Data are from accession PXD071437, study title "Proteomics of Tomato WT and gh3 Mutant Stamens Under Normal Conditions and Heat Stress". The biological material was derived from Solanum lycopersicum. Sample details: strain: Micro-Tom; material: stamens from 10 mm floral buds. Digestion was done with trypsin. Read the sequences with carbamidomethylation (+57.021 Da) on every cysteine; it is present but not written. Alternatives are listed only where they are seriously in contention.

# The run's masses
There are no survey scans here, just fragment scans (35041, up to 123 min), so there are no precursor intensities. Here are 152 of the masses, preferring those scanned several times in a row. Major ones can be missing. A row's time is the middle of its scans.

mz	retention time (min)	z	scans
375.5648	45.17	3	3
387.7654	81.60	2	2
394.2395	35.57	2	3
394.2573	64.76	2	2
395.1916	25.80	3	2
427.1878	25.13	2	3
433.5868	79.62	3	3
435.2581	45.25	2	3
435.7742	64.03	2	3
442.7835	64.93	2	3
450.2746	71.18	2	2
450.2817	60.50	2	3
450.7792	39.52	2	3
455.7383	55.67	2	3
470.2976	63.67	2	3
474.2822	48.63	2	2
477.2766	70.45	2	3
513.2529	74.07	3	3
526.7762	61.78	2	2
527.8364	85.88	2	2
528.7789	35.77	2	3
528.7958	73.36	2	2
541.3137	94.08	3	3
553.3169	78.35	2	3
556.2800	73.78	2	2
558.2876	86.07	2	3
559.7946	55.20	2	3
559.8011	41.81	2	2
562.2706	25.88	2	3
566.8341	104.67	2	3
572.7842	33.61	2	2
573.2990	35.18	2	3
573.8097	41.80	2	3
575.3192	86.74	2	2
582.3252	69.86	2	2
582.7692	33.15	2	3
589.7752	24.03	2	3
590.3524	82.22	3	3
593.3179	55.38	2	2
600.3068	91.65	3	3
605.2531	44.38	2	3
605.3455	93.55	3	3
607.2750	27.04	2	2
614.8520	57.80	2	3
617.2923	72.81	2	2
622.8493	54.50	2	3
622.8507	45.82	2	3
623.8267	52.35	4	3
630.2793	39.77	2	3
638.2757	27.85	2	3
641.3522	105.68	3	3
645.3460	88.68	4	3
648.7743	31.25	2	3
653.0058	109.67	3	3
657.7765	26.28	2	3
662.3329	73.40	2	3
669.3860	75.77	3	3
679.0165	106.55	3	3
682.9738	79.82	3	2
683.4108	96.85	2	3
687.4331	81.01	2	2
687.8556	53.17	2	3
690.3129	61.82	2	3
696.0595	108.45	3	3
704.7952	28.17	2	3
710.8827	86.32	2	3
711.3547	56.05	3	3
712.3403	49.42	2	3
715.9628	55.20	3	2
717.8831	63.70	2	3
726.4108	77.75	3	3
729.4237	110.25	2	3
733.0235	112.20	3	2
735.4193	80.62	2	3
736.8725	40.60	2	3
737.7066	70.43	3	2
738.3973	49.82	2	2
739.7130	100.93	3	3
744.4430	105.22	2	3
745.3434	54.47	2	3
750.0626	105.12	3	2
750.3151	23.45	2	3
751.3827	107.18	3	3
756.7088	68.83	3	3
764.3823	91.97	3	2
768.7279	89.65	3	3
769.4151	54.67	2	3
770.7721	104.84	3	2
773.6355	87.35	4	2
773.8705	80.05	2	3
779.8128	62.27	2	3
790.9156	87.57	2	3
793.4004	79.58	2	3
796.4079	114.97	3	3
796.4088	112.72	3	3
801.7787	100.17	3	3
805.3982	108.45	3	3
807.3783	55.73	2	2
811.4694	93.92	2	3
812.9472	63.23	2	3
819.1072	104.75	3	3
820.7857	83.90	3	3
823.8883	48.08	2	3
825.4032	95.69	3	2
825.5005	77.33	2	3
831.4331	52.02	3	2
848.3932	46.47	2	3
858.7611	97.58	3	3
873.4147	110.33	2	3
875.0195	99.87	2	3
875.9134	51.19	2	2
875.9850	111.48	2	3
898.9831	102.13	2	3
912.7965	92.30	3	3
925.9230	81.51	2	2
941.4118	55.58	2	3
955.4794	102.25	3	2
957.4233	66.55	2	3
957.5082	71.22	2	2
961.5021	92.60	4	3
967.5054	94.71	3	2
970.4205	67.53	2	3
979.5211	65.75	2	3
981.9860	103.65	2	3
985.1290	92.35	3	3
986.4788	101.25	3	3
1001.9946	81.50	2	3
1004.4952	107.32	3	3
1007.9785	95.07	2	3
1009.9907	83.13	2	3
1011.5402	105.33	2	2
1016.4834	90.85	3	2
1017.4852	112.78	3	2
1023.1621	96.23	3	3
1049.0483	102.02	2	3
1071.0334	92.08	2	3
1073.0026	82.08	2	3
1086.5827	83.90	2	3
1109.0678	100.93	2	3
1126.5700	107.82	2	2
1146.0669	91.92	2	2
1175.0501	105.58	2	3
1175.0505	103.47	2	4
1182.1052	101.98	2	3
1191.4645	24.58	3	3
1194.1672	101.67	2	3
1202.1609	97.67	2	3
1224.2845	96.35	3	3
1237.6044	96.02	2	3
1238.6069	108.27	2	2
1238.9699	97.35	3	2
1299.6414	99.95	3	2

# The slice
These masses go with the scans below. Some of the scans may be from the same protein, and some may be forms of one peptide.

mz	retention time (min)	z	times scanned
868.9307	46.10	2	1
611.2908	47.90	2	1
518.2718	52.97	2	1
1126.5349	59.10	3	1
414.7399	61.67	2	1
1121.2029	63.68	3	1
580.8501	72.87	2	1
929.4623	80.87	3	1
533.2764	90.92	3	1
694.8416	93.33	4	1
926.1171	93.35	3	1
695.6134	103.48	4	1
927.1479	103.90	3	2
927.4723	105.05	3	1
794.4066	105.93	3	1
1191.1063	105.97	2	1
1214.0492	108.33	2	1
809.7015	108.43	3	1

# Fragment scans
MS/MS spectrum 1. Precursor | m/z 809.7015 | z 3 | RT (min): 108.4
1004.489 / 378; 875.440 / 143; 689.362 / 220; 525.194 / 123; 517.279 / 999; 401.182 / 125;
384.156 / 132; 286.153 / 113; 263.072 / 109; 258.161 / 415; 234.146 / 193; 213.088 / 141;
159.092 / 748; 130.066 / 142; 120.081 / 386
Peak annotations:
234.146,y2 +SK
517.279,y4 +PW
689.362,y6 +AT
875.440,y7 +W
1004.489,y8 +E
286.153,b2 +WV
401.182,b3 +D
258.161,a2
213.088,int DP
525.194,int DFFD
120.081,imm. F
159.092,imm. W
Best candidate: WVDFFDPDSQSVEWATPWSK, probability 90%
Source protein: Chlorophyll a-b binding protein CP24 10A, chloroplastic (CAP10A, P27524)

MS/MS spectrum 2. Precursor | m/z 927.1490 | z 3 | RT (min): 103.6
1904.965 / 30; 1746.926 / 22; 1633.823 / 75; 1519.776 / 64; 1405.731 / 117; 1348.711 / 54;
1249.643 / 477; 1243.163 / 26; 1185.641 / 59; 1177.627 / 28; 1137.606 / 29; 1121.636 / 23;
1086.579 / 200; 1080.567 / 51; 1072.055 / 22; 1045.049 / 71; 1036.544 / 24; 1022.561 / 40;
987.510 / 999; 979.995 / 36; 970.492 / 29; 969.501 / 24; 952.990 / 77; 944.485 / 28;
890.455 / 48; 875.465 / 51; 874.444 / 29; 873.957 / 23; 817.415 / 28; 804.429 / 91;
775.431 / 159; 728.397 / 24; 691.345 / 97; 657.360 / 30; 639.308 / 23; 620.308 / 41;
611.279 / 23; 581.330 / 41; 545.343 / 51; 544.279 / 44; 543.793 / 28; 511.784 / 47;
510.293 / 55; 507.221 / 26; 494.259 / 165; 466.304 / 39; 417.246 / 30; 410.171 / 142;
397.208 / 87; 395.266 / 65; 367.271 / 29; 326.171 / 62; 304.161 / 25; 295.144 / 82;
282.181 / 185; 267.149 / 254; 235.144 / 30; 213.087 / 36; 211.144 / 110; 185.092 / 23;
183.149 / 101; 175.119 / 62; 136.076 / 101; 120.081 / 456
Peak annotations:
175.119,y1 +R
304.161,y2 +E
417.246,y3 +L
545.343,y4 +K
775.431,y6 +TE
890.455,y7 +D
987.510,y8 +P
494.259,y8++
1086.579,y9 +V
543.793,y9++
1249.643,y10 +Y
1348.711,y11 +V
1405.731,y12 +G
1519.776,y13 +N
1633.823,y14 +N
817.415,y14++
873.957,y15++ +L
1904.965,y17 +GT
952.990,y17++
1045.049,y19++ +LA
1080.567,y20++ +A
1185.641,y22++ +PL
295.144,b2 +FF
410.171,b3 +D
507.221,b4 +P
620.308,b5 +L
691.345,b6 +A
804.429,b7 +L
875.465,b8 +A
657.360,y5-NH3
969.501,y8-H2O
970.492,y8-NH3
944.485,y17-NH3++
979.995,y18-NH3++
1036.544,y19-NH3++
1072.055,y20-NH3++
267.149,a2
183.149,int PL-CO
185.092,int DP-CO
211.144,int PL
213.087,int DP
282.181,int PLA
326.171,int DPL
395.266,int PLAL
397.208,int DPLA
466.304,int PLALA
120.081,imm. F
136.076,imm. Y
Best candidate: FFDPLALAGTLNNGVYVPDTEKLER, probability 99%
Source protein: Chlorophyll a-b binding protein CP24 10A, chloroplastic (CAP10A, P27524) (or a close relative)

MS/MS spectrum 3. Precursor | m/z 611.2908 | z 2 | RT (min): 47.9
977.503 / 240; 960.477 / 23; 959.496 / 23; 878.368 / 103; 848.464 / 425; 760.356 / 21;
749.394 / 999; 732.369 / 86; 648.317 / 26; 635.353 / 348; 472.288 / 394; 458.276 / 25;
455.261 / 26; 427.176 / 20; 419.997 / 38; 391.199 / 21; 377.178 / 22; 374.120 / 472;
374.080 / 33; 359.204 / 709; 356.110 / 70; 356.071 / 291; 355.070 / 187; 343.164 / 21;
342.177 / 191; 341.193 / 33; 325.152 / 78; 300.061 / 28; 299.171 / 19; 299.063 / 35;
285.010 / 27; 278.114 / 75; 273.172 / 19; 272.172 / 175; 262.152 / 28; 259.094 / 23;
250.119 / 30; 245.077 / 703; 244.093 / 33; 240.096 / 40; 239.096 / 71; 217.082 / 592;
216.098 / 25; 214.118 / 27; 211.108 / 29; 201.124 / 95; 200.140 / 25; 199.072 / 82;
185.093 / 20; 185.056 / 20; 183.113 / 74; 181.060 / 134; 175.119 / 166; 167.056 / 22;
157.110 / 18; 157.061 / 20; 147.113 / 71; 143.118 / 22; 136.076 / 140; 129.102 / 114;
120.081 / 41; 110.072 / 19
Peak annotations:
175.119,y1 +R
262.152,y2 +S
359.204,y3 +P
472.288,y4 +L
635.353,y5 +Y
749.394,y6 +N
848.464,y7 +V
977.503,y8 +E
245.077,b2 +DE
374.120,b3 +E
157.110,y1-H2O
341.193,y3-H2O
342.177,y3-NH3
455.261,y4-NH3
732.369,y6-NH3
959.496,y8-H2O
960.477,y8-NH3
356.110,b3-H2O
217.082,a2
185.093,int PS
214.118,int VN
250.119,int NY-CO
259.094,int EE
278.114,int NY
325.152,int EVN-H2O
343.164,int EVN
391.199,int NYL
136.076,imm. Y
Best candidate: DEEVNYLPSR, probability 99%
Source protein: Catalase (A0A3Q7GBW7)

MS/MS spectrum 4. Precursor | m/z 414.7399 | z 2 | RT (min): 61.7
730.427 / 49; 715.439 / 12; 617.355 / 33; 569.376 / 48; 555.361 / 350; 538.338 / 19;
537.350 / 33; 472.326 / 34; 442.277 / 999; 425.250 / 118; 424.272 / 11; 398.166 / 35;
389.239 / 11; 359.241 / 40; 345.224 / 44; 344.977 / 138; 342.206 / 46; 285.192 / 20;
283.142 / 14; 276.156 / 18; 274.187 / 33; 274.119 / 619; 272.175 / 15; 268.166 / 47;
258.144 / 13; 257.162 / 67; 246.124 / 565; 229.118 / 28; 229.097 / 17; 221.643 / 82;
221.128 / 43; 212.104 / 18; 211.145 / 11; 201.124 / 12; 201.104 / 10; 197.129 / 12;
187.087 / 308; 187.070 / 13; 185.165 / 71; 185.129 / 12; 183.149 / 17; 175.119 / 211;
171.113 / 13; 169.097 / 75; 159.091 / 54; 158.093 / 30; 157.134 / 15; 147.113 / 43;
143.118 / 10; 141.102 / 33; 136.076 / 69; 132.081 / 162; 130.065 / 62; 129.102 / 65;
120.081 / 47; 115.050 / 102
Peak annotations:
175.119,y1 +R
274.187,y2 +V
345.224,y3 +A
442.277,y4 +P
221.643,y4++
555.361,y5 +I
274.119,b2 +SW
158.093,y1-NH3
257.162,y2-NH3
425.250,y4-NH3
538.338,y5-NH3
246.124,a2
141.102,int PA-CO
143.118,int AV-CO
169.097,int PA
171.113,int AV
183.149,int IP-CO
211.145,int IP
268.166,int PAV
159.091,imm. W
Best candidate: SWIPAVR, probability 99%
Source protein: Chlorophyll a-b binding protein CP24 10A, chloroplastic (CAP10A, P27524)

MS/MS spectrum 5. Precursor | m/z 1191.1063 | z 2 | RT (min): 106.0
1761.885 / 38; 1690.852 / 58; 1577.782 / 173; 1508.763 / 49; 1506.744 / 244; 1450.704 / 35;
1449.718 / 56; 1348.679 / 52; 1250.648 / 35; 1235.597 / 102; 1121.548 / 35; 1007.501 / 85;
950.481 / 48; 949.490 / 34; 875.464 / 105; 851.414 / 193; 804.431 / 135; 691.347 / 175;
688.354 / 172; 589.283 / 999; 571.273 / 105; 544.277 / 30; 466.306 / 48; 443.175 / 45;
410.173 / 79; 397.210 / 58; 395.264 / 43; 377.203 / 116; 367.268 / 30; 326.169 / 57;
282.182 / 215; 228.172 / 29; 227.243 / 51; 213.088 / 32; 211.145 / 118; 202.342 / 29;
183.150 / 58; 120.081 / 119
Against scan 2, this peptide measures about 398.23 Da lighter. The peaks in common include that scan's b3, b6, b7 and b8. Moved by the same mass: that scan's y6 to 377.203 (y3 here), y8 to 589.283 (y5 here), y9 to 688.354 (y6 here), y10 to 851.414 (y7 here), y11 to 950.481 (y8 here).
Peak annotations:
377.203,y3 +TEK
589.283,y5 +PD
688.354,y6 +V
851.414,y7 +Y
950.481,y8 +V
1007.501,y9 +G
1121.548,y10 +N
1235.597,y11 +N
1348.679,y12 +L
1449.718,y13 +T
1506.744,y14 +G
1577.782,y15 +A
1690.852,y16 +L
1761.885,y17 +A
410.173,b3 +FFD
691.347,b6 +PLA
804.431,b7 +L
875.464,b8 +A
571.273,y5-H2O
183.150,int PL-CO
211.145,int PL
213.088,int DP
282.182,int PLA
326.169,int DPL
395.264,int PLAL
397.210,int DPLA
443.175,int PDTE
466.306,int PLALA
120.081,imm. F
Best candidate: FFDPLALAGTLNNGVYVPDTEK, probability 99%
Source protein: Chlorophyll a-b binding protein CP24 10A, chloroplastic (CAP10A, P27524) (or a close relative)

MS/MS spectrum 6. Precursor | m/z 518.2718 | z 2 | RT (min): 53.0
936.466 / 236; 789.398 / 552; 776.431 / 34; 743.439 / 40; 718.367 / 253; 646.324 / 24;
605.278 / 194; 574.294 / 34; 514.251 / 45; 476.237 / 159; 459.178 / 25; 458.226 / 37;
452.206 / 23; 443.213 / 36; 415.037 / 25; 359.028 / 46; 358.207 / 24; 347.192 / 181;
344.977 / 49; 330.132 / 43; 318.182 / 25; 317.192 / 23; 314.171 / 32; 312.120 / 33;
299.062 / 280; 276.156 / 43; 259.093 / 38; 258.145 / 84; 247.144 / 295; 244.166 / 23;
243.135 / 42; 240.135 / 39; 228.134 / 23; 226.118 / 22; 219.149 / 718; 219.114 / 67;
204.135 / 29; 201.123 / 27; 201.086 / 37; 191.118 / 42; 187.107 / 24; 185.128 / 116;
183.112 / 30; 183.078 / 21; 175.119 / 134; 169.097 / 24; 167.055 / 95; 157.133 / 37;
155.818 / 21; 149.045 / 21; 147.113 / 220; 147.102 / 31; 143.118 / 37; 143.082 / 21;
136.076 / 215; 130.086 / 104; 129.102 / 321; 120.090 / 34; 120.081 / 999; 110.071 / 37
Peak annotations:
147.113,y1 +K
276.156,y2 +E
347.192,y3 +A
476.237,y4 +E
605.278,y5 +E
718.367,y6 +L
789.398,y7 +A
936.466,y8 +F
247.144,b2 +VF
318.182,b3 +A
129.102,y1-H2O
130.086,y1-NH3
258.145,y2-H2O
458.226,y4-H2O
219.149,a2
157.133,int AL-CO
183.078,int EA-H2O
185.128,int AL
191.118,int FA-CO
201.086,int EA
219.114,int FA
243.135,int LE
259.093,int EE
312.120,int EEA-H2O
314.171,int ALE
330.132,int EEA
443.213,int ALEE
120.081,imm. F
Best candidate: VFALEEAEK, probability 99%
Source protein: Thioredoxin domain-containing protein (A0A3Q7JPR1)

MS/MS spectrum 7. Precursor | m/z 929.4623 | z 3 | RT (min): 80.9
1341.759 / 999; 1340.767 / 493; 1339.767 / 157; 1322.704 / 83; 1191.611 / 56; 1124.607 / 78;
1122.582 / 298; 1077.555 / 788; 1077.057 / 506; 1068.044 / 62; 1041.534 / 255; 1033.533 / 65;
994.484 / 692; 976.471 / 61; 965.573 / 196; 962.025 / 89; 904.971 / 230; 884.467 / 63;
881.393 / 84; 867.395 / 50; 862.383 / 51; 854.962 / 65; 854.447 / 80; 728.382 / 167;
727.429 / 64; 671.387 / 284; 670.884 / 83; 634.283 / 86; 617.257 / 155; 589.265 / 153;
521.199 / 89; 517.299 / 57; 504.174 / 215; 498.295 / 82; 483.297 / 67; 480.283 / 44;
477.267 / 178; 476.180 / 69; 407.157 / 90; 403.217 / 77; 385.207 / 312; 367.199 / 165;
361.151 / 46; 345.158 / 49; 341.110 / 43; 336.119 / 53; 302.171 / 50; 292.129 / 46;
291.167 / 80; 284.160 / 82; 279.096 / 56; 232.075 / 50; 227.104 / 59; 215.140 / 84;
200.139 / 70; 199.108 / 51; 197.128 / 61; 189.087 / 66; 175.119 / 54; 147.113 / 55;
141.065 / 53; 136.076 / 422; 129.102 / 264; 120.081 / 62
Peak annotations:
147.113,y1 +K
291.167,y3 +GS
477.267,y5 +SV
994.484,y10
1122.582,y11 +K
1322.704,y13 +TV
854.447,y17++
904.971,y18++ +T
1041.534,y20++ +CI
1077.057,y21++ +A
292.129,b3 +AGY
407.157,b4 +D
521.199,b5 +N
634.283,b6 +I
129.102,y1-H2O
976.471,y10-H2O
1068.044,y21-H2O++
504.174,b5-NH3
617.257,b6-NH3
336.119,int GYD
345.158,int IAC
120.081,imm. F
136.076,imm. Y
1077.555,y21++ iso1
Best candidate: AGYDNIACITSGLQTVKPGTFDSVGSK, probability 99%
Source protein: Rhodanese domain-containing protein (LOC101266002, A0A3Q7FHI7)
Further peaks fit a co-eluting peptide: TSITLPGQQSILVAEVAK [z=2] - b2 189.087, b3 302.171, b4 403.217, y5 517.299, y13 1339.767

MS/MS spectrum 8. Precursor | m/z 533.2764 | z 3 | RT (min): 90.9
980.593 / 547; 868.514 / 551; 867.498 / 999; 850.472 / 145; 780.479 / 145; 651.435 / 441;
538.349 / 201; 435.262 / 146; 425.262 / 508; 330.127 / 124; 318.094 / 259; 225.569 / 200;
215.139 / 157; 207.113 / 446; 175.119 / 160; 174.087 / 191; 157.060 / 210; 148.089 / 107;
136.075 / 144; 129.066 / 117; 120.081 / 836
Peak annotations:
175.119,y1 +R
425.262,y3 +HL
538.349,y4 +I
651.435,y5 +L
780.479,y6 +E
867.498,y7 +S
980.593,y8 +L
850.472,y7-NH3
174.087,a2
318.094,int SDD
Best candidate: NSSDDVLSELIHLR, probability 99%
Source protein: Dolichyl-diphosphooligosaccharide--protein glycosyltransferase subunit 3B (A0A3Q7F4X0)

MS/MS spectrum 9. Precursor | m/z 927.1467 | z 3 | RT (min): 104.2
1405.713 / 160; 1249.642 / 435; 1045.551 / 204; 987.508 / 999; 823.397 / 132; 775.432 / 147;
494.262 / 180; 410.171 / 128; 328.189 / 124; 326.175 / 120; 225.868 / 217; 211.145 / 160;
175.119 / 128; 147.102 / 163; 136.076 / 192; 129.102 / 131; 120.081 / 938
The same precursor as scan 2. Recurring here: scan 2's b3, y1, y6, y8, y8++ and y10.
Peak annotations:
175.119,y1 +R
775.432,y6
987.508,y8 +PD
494.262,y8++
1249.642,y10 +YV
410.171,b3 +FFD
211.145,int PL
120.081,imm. F
136.076,imm. Y
Best candidate: FFDPLALAGTLNNGVYVPDTEKLER, probability 90%
Source protein: Chlorophyll a-b binding protein CP24 10A, chloroplastic (CAP10A, P27524) (or a close relative)

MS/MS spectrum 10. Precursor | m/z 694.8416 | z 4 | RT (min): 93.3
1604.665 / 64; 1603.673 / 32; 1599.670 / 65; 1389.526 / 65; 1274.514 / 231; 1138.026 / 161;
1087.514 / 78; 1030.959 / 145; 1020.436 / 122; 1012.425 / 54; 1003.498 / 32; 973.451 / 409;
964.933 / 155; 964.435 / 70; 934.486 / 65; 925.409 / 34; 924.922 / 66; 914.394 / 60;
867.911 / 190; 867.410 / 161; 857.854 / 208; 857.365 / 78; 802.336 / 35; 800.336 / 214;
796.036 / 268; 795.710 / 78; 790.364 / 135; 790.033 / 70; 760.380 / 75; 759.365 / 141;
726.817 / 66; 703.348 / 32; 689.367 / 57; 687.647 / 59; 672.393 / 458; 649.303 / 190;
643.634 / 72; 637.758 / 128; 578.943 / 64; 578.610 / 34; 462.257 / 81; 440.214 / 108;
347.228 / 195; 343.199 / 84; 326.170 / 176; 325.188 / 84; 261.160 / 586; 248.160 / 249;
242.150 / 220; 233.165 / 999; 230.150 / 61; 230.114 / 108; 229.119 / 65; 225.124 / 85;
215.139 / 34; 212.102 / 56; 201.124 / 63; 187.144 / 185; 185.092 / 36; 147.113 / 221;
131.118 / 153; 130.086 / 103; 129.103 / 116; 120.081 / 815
Peak annotations:
147.113,y1 +K
248.160,y2 +T
347.228,y3 +V
462.257,y4 +D
672.393,y6 +PL
934.486,y8 +FD
867.410,y14++
578.610,y14+++
924.922,y15++ +D
973.451,y16++ +P
649.303,y16+++
1030.959,y17++ +D
687.647,y17+++
1087.514,y18++ +I
1138.026,y19++ +T
261.160,b2 +LF
129.103,y1-H2O
130.086,y1-NH3
230.150,y2-H2O
790.364,y13-NH3++
964.435,y16-H2O++
964.933,y16-NH3++
233.165,a2
187.144,int TI-CO
201.124,int VT
212.102,int QT-H2O
215.139,int TI
229.119,int ID
230.114,int QT
242.150,int IQ
325.188,int IQT-H2O
326.170,int IDP
343.199,int IQT
120.081,imm. F
578.943,y14+++ iso1
867.911,y14++ iso1
Best candidate: LFIQTIDPDHEDRFDFDPLDVTK, probability 99%
Source protein: Catalase (A0A3Q7GBW7)

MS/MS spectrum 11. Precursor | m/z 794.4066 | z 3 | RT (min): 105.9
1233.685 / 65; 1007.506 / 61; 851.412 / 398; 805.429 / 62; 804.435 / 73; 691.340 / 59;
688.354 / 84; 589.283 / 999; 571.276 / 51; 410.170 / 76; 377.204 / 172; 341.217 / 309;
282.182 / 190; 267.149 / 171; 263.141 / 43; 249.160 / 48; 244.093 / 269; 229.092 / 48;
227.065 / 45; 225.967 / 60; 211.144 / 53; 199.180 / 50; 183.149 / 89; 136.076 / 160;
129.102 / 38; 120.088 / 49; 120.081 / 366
Same neutral mass as scan 5, in a different charge state and at about the same time. Recurring here: that scan's b3, b6, b7, y3, y5, y6, y7 and y9.
Peak annotations:
377.204,y3 +TEK
589.283,y5 +PD
688.354,y6 +V
851.412,y7 +Y
1007.506,y9 +GV
410.170,b3 +FFD
691.340,b6 +PLA
804.435,b7 +L
129.102,y1-H2O
571.276,y5-H2O
267.149,a2
183.149,int PL-CO
211.144,int PL
229.092,int NN
263.141,int VY
282.182,int PLA
120.081,imm. F
136.076,imm. Y
Best candidate: FFDPLALAGTLNNGVYVPDTEK, probability 90%
Source protein: Chlorophyll a-b binding protein CP24 10A, chloroplastic (CAP10A, P27524) (or a close relative)

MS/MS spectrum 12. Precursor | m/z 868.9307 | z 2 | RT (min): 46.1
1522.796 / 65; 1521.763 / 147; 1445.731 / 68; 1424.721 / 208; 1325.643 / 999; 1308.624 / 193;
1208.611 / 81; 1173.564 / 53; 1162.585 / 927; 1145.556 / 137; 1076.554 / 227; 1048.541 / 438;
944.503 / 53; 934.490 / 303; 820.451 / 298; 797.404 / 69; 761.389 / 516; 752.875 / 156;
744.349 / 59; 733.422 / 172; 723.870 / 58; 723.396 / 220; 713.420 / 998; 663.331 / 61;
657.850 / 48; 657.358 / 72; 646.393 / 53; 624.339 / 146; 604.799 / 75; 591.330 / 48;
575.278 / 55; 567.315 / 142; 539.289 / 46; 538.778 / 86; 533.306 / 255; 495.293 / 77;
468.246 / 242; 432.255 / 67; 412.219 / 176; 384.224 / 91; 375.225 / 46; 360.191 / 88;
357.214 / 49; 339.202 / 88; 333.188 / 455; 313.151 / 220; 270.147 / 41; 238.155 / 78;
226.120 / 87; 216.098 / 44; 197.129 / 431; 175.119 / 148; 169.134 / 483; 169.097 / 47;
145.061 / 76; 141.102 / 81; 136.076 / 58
Peak annotations:
175.119,y1 +R
333.188,y3 +GT
432.255,y4 +V
533.306,y5 +T
646.393,y6 +L
733.422,y7 +S
820.451,y8 +S
934.490,y9 +N
1048.541,y10 +N
1162.585,y11 +N
1325.643,y12 +Y
663.331,y12++
1424.721,y13 +V
1521.763,y14 +P
761.389,y14++
145.061,b2 +SG
216.098,b3 +A
313.151,b4 +P
412.219,b5 +V
575.278,b6 +Y
1145.556,y11-NH3
1308.624,y12-NH3
752.875,y14-NH3++
384.224,a5
141.102,int AP-CO
169.097,int AP
169.134,int PV-CO
197.129,int PV
226.120,int GAP
360.191,int PVY
136.076,imm. Y
Best candidate: SGAPVYNNNSSLTVGTR, probability 99%
Source protein: Catalase (A0A3Q7GBW7)

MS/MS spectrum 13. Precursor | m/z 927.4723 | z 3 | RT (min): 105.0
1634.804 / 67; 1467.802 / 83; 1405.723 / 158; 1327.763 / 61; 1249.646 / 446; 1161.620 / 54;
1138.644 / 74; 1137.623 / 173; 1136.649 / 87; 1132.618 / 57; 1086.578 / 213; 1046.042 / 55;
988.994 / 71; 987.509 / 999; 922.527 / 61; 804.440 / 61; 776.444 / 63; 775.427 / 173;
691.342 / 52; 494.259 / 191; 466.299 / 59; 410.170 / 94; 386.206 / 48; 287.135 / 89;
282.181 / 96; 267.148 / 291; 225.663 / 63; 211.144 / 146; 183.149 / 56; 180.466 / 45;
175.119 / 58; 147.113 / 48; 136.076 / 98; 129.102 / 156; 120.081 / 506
Against scan 2, this peptide measures about 0.97 Da heavier. Recurring here: scan 2's b7, y1, y6, y8, y8++, y9, y10 and y12. Moved by the same mass: scan 2's y14 to 1634.804.
Peak annotations:
175.119,y1 +R
775.427,y6
987.509,y8 +PD
494.259,y8++
1086.578,y9 +V
1249.646,y10 +Y
1405.723,y12 +GV
1634.804,y14 +NN[Deamidated]
988.994,y18++
1137.623,y21++ +LAL
410.170,b3 +FFD
691.342,b6 +PLA
804.440,b7 +L
287.135,y2-NH3
267.148,a2
183.149,int PL-CO
211.144,int PL
282.181,int PLA
386.206,int GTLN
466.299,int PLALA
120.081,imm. F
136.076,imm. Y
Best candidate: FFDPLALAGTLNN[Deamidated]GVYVPDTEKLER, probability 80%; or FFDPLALAGTLN[Deamidated]NGVYVPDTEKLER, probability 10%
Localization is not certain.
Source protein: Chlorophyll a-b binding protein CP24 10A, chloroplastic (CAP10A, P27524) (or a close relative)

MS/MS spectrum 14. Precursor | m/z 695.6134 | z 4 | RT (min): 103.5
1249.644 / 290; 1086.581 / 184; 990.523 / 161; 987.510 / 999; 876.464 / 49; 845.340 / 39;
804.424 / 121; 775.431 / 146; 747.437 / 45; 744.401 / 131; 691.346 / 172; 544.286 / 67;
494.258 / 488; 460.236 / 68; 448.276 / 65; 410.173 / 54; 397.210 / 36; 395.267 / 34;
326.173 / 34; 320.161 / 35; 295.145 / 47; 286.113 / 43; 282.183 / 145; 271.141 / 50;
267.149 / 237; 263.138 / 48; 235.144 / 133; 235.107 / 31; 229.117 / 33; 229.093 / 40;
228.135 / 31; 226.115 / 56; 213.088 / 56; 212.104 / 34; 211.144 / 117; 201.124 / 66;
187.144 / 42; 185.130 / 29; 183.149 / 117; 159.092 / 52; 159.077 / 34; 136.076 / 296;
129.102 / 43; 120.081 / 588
The same neutral mass as scan 2, at another charge and at about the same time. Shared peaks include that scan's b3, b6, b7, y6, y8, y8++, y9 and y10.
Peak annotations:
775.431,y6
987.510,y8 +PD
494.258,y8++
1086.581,y9 +V
1249.644,y10 +Y
295.145,b2 +FF
410.173,b3 +D
691.346,b6 +PLA
804.424,b7 +L
267.149,a2
159.077,int GT
183.149,int PL-CO
185.130,int LA
211.144,int PL
213.088,int DP
228.135,int LN
229.093,int NN
235.144,int VY-CO
263.138,int VY
271.141,int NGV
282.183,int PLA
286.113,int NNG
320.161,int GVY
326.173,int DPL
395.267,int PLAL
397.210,int DPLA
120.081,imm. F
136.076,imm. Y
Best candidate: FFDPLALAGTLNNGVYVPDTEKLER, probability 90%
Source protein: Chlorophyll a-b binding protein CP24 10A, chloroplastic (CAP10A, P27524) (or a close relative)

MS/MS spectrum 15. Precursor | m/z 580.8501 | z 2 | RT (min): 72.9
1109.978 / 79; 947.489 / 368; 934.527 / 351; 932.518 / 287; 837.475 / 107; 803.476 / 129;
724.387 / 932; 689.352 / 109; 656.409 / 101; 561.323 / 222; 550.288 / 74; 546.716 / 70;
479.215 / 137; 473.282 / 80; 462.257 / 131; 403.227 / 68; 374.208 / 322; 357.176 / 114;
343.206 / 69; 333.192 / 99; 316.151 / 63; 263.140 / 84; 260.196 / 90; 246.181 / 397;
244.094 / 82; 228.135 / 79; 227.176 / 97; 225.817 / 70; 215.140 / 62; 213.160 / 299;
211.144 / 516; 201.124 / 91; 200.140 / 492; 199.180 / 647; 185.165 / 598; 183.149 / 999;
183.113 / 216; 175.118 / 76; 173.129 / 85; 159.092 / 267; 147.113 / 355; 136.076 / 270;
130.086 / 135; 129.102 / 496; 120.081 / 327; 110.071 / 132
Peak annotations:
147.113,y1 +K
246.181,y2 +V
462.257,y4 +TD
561.323,y5 +V
724.387,y6 +Y
837.475,y7 +I
934.527,y8 +P
227.176,b2 +LI
129.102,y1-H2O
130.086,y1-NH3
199.180,a2
316.151,int VTD
374.208,int PIY
479.215,int YVTD
689.352,int PIYVTD
136.076,imm. Y
Best candidate: LIPIYVTDVK, probability 99%
Source protein: Dolichyl-diphosphooligosaccharide--protein glycosyltransferase subunit 3B (A0A3Q7F4X0)

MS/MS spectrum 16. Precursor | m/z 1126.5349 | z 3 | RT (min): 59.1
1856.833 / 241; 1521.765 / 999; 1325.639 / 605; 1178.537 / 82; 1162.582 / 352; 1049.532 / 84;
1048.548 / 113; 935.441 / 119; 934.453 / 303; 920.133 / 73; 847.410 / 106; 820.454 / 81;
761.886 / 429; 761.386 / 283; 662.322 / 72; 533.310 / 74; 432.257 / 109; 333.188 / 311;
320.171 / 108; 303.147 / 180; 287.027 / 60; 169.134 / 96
Compared with scan 12, the neutral mass is about 1640.74 Da heavier. Recurring here: scan 12's y4, y5, y8, y10, y11, y12, y14 and y14++. Shifted by that mass: that scan's b3 to 1856.833 (b18 here).
Peak annotations:
333.188,y3 +GTR
432.257,y4 +V
533.310,y5 +T
820.454,y8 +SSL
1048.548,y10 +NN
1162.582,y11 +N
1325.639,y12 +Y
1521.765,y14 +PV
761.386,y14++
320.171,b2 +YR
662.322,b6
847.410,b8 +AN
934.453,b9 +S
1178.537,b11 +PF
1856.833,b18
303.147,b2-NH3
761.886,y14++ iso1
Best candidate: YRPSSAANSPFM[Oxidation]TTNSGAPVYNNNSSLTVGTR, probability 90%
Source protein: Catalase (A0A3Q7GBW7)

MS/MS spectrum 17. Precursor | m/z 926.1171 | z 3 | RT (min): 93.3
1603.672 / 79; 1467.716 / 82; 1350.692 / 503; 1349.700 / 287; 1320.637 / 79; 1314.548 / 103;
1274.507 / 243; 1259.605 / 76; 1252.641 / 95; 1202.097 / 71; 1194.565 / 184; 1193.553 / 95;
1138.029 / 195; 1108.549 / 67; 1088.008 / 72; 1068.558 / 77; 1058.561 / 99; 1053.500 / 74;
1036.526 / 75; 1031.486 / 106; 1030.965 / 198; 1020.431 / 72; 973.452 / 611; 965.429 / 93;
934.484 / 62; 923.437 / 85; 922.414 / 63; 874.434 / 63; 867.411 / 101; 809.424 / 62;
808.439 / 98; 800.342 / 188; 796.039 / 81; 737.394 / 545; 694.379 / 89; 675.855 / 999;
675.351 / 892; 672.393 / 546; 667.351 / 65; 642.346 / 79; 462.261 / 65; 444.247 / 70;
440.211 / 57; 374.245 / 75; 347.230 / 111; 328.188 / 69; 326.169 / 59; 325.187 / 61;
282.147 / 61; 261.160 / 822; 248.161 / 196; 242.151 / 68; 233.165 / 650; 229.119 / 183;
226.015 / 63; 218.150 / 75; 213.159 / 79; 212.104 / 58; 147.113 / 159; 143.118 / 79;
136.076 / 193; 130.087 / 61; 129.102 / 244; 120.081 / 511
Same neutral mass as scan 10, at another charge and at about the same time. The peaks in common include scan 10's y3, y4, y6, y8, y14++, y16++, y17++ and y19++.
Peak annotations:
147.113,y1 +K
248.161,y2 +T
347.230,y3 +V
462.261,y4 +D
672.393,y6 +PL
934.484,y8 +FD
1467.716,y12
867.411,y14++ +HE
973.452,y16++ +PD
1030.965,y17++ +D
1138.029,y19++ +TI
261.160,b2 +LF
374.245,b3 +I
129.102,y1-H2O
130.087,y1-NH3
444.247,y4-H2O
328.188,y6-NH3++
1193.553,y20-NH3++
233.165,a2
229.119,int ID
242.151,int IQ
326.169,int IDP
120.081,imm. F
Best candidate: LFIQTIDPDHEDRFDFDPLDVTK, probability 99%
Source protein: Catalase (A0A3Q7GBW7)

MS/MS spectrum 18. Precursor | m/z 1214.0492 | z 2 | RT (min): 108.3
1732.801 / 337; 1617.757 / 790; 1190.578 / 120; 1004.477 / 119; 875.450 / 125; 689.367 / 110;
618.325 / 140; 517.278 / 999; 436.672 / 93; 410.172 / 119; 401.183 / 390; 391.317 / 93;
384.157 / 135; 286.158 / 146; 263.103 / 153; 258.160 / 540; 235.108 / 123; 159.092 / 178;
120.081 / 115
The same neutral mass as scan 1, in a different charge state and at about the same time. Shared peaks include scan 1's b2, b3, y4, y6, y7 and y8.
Peak annotations:
517.278,y4
618.325,y5 +T
689.367,y6 +A
875.450,y7 +W
1004.477,y8 +E
1190.578,y10 +SV
1617.757,y14
1732.801,y15 +D
286.158,b2 +WV
401.183,b3 +D
258.160,a2
235.108,int DF-CO
263.103,int DF
410.172,int DFF
120.081,imm. F
159.092,imm. W
Best candidate: WVDFFDPDSQSVEWATPWSK, probability 99%
Source protein: Chlorophyll a-b binding protein CP24 10A, chloroplastic (CAP10A, P27524)

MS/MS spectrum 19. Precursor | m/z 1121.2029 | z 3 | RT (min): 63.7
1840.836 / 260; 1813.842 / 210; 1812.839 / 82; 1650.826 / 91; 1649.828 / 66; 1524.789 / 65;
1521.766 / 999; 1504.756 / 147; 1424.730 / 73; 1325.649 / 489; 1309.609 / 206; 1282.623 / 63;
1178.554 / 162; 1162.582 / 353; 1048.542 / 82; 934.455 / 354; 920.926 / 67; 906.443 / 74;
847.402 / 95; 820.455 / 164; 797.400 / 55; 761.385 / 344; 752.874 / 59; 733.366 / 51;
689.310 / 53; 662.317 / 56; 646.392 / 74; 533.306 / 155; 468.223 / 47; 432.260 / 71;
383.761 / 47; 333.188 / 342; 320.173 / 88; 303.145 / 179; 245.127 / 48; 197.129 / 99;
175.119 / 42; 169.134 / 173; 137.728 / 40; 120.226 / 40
Relative to scan 16, this peptide measures about 16.00 Da lighter. Recurring here: that scan's y4, y5, y8, y10, y11, y12, y14 and y14++. Moved by the same mass: scan 16's b18 to 1840.836.
Peak annotations:
175.119,y1 +R
333.188,y3 +GT
432.260,y4 +V
533.306,y5 +T
646.392,y6 +L
820.455,y8 +SS
1048.542,y10 +NN
1162.582,y11 +N
1325.649,y12 +Y
1424.730,y13 +V
1521.766,y14 +P
761.385,y14++
1649.828,y16 +GA
320.173,b2 +YR
662.317,b6
733.366,b7 +A
847.402,b8 +N
934.455,b9 +S
1178.554,b11 +PF
1309.609,b12 +M
1840.836,b18
920.926,b18++
1504.756,y14-NH3
752.874,y14-NH3++
303.145,b2-NH3
906.443,a9
1812.839,a18
169.134,int PV-CO
197.129,int PV
1650.826,y16 iso1
Best candidate: YRPSSAANSPFMTTNSGAPVYNNNSSLTVGTR, probability 99%
Source protein: Catalase (A0A3Q7GBW7)

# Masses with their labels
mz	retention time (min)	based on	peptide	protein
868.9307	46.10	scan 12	SGAPVYNNNSSLTVGTR	Catalase (A0A3Q7GBW7)
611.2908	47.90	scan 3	DEEVNYLPSR	Catalase (A0A3Q7GBW7)
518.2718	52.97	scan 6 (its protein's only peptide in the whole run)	VFALEEAEK	Thioredoxin domain-containing protein (A0A3Q7JPR1) (rests on one peptide)
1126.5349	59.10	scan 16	YRPSSAANSPFM[Oxidation]TTNSGAPVYNNNSSLTVGTR	Catalase (A0A3Q7GBW7)
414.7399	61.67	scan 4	SWIPAVR	CAP10A
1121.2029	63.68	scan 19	YRPSSAANSPFMTTNSGAPVYNNNSSLTVGTR	Catalase (A0A3Q7GBW7)
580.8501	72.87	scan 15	LIPIYVTDVK	Dolichyl-diphosphooligosaccharide--protein glycosyltransferase subunit 3B (A0A3Q7F4X0)
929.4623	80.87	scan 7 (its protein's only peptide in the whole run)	AGYDNIACITSGLQTVKPGTFDSVGSK	Rhodanese domain-containing protein (A0A3Q7FHI7) (rests on one peptide)
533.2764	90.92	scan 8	NSSDDVLSELIHLR	Dolichyl-diphosphooligosaccharide--protein glycosyltransferase subunit 3B (A0A3Q7F4X0)
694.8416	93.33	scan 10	LFIQTIDPDHEDRFDFDPLDVTK	Catalase (A0A3Q7GBW7)
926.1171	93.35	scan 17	LFIQTIDPDHEDRFDFDPLDVTK	Catalase (A0A3Q7GBW7)
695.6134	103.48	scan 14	FFDPLALAGTLNNGVYVPDTEKLER	CAP10A (or a close relative)
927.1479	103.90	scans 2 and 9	FFDPLALAGTLNNGVYVPDTEKLER	CAP10A (or a close relative)
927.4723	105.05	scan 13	FFDPLALAGTLNN[Deamidated]GVYVPDTEKLER (site uncertain)	CAP10A (or a close relative)
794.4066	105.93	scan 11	FFDPLALAGTLNNGVYVPDTEK	CAP10A (or a close relative)
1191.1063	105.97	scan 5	FFDPLALAGTLNNGVYVPDTEK	CAP10A (or a close relative)
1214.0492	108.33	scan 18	WVDFFDPDSQSVEWATPWSK	CAP10A
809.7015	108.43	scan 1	WVDFFDPDSQSVEWATPWSK	CAP10A

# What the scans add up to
- Scans 1, 2, 4, 5, 9, 11, 13, 14 and 18: 4 peptides of Chlorophyll a-b binding protein CP24 10A, chloroplastic (CAP10A, P27524). These scans cover residues 54-60, 159-178 and 197-221 of its 256 residues. 2 of the peptides could also come from a close relative.
- Scans 3, 10, 12, 16, 17 and 19: 4 peptides of Catalase (A0A3Q7GBW7). These scans cover residues 365-396, 733-755 and 851-860 of its 956 residues.
- Scans 8 and 15: 2 peptides of Dolichyl-diphosphooligosaccharide--protein glycosyltransferase subunit 3B (A0A3Q7F4X0). These scans cover residues 27-40 and 138-147 of its 342 residues.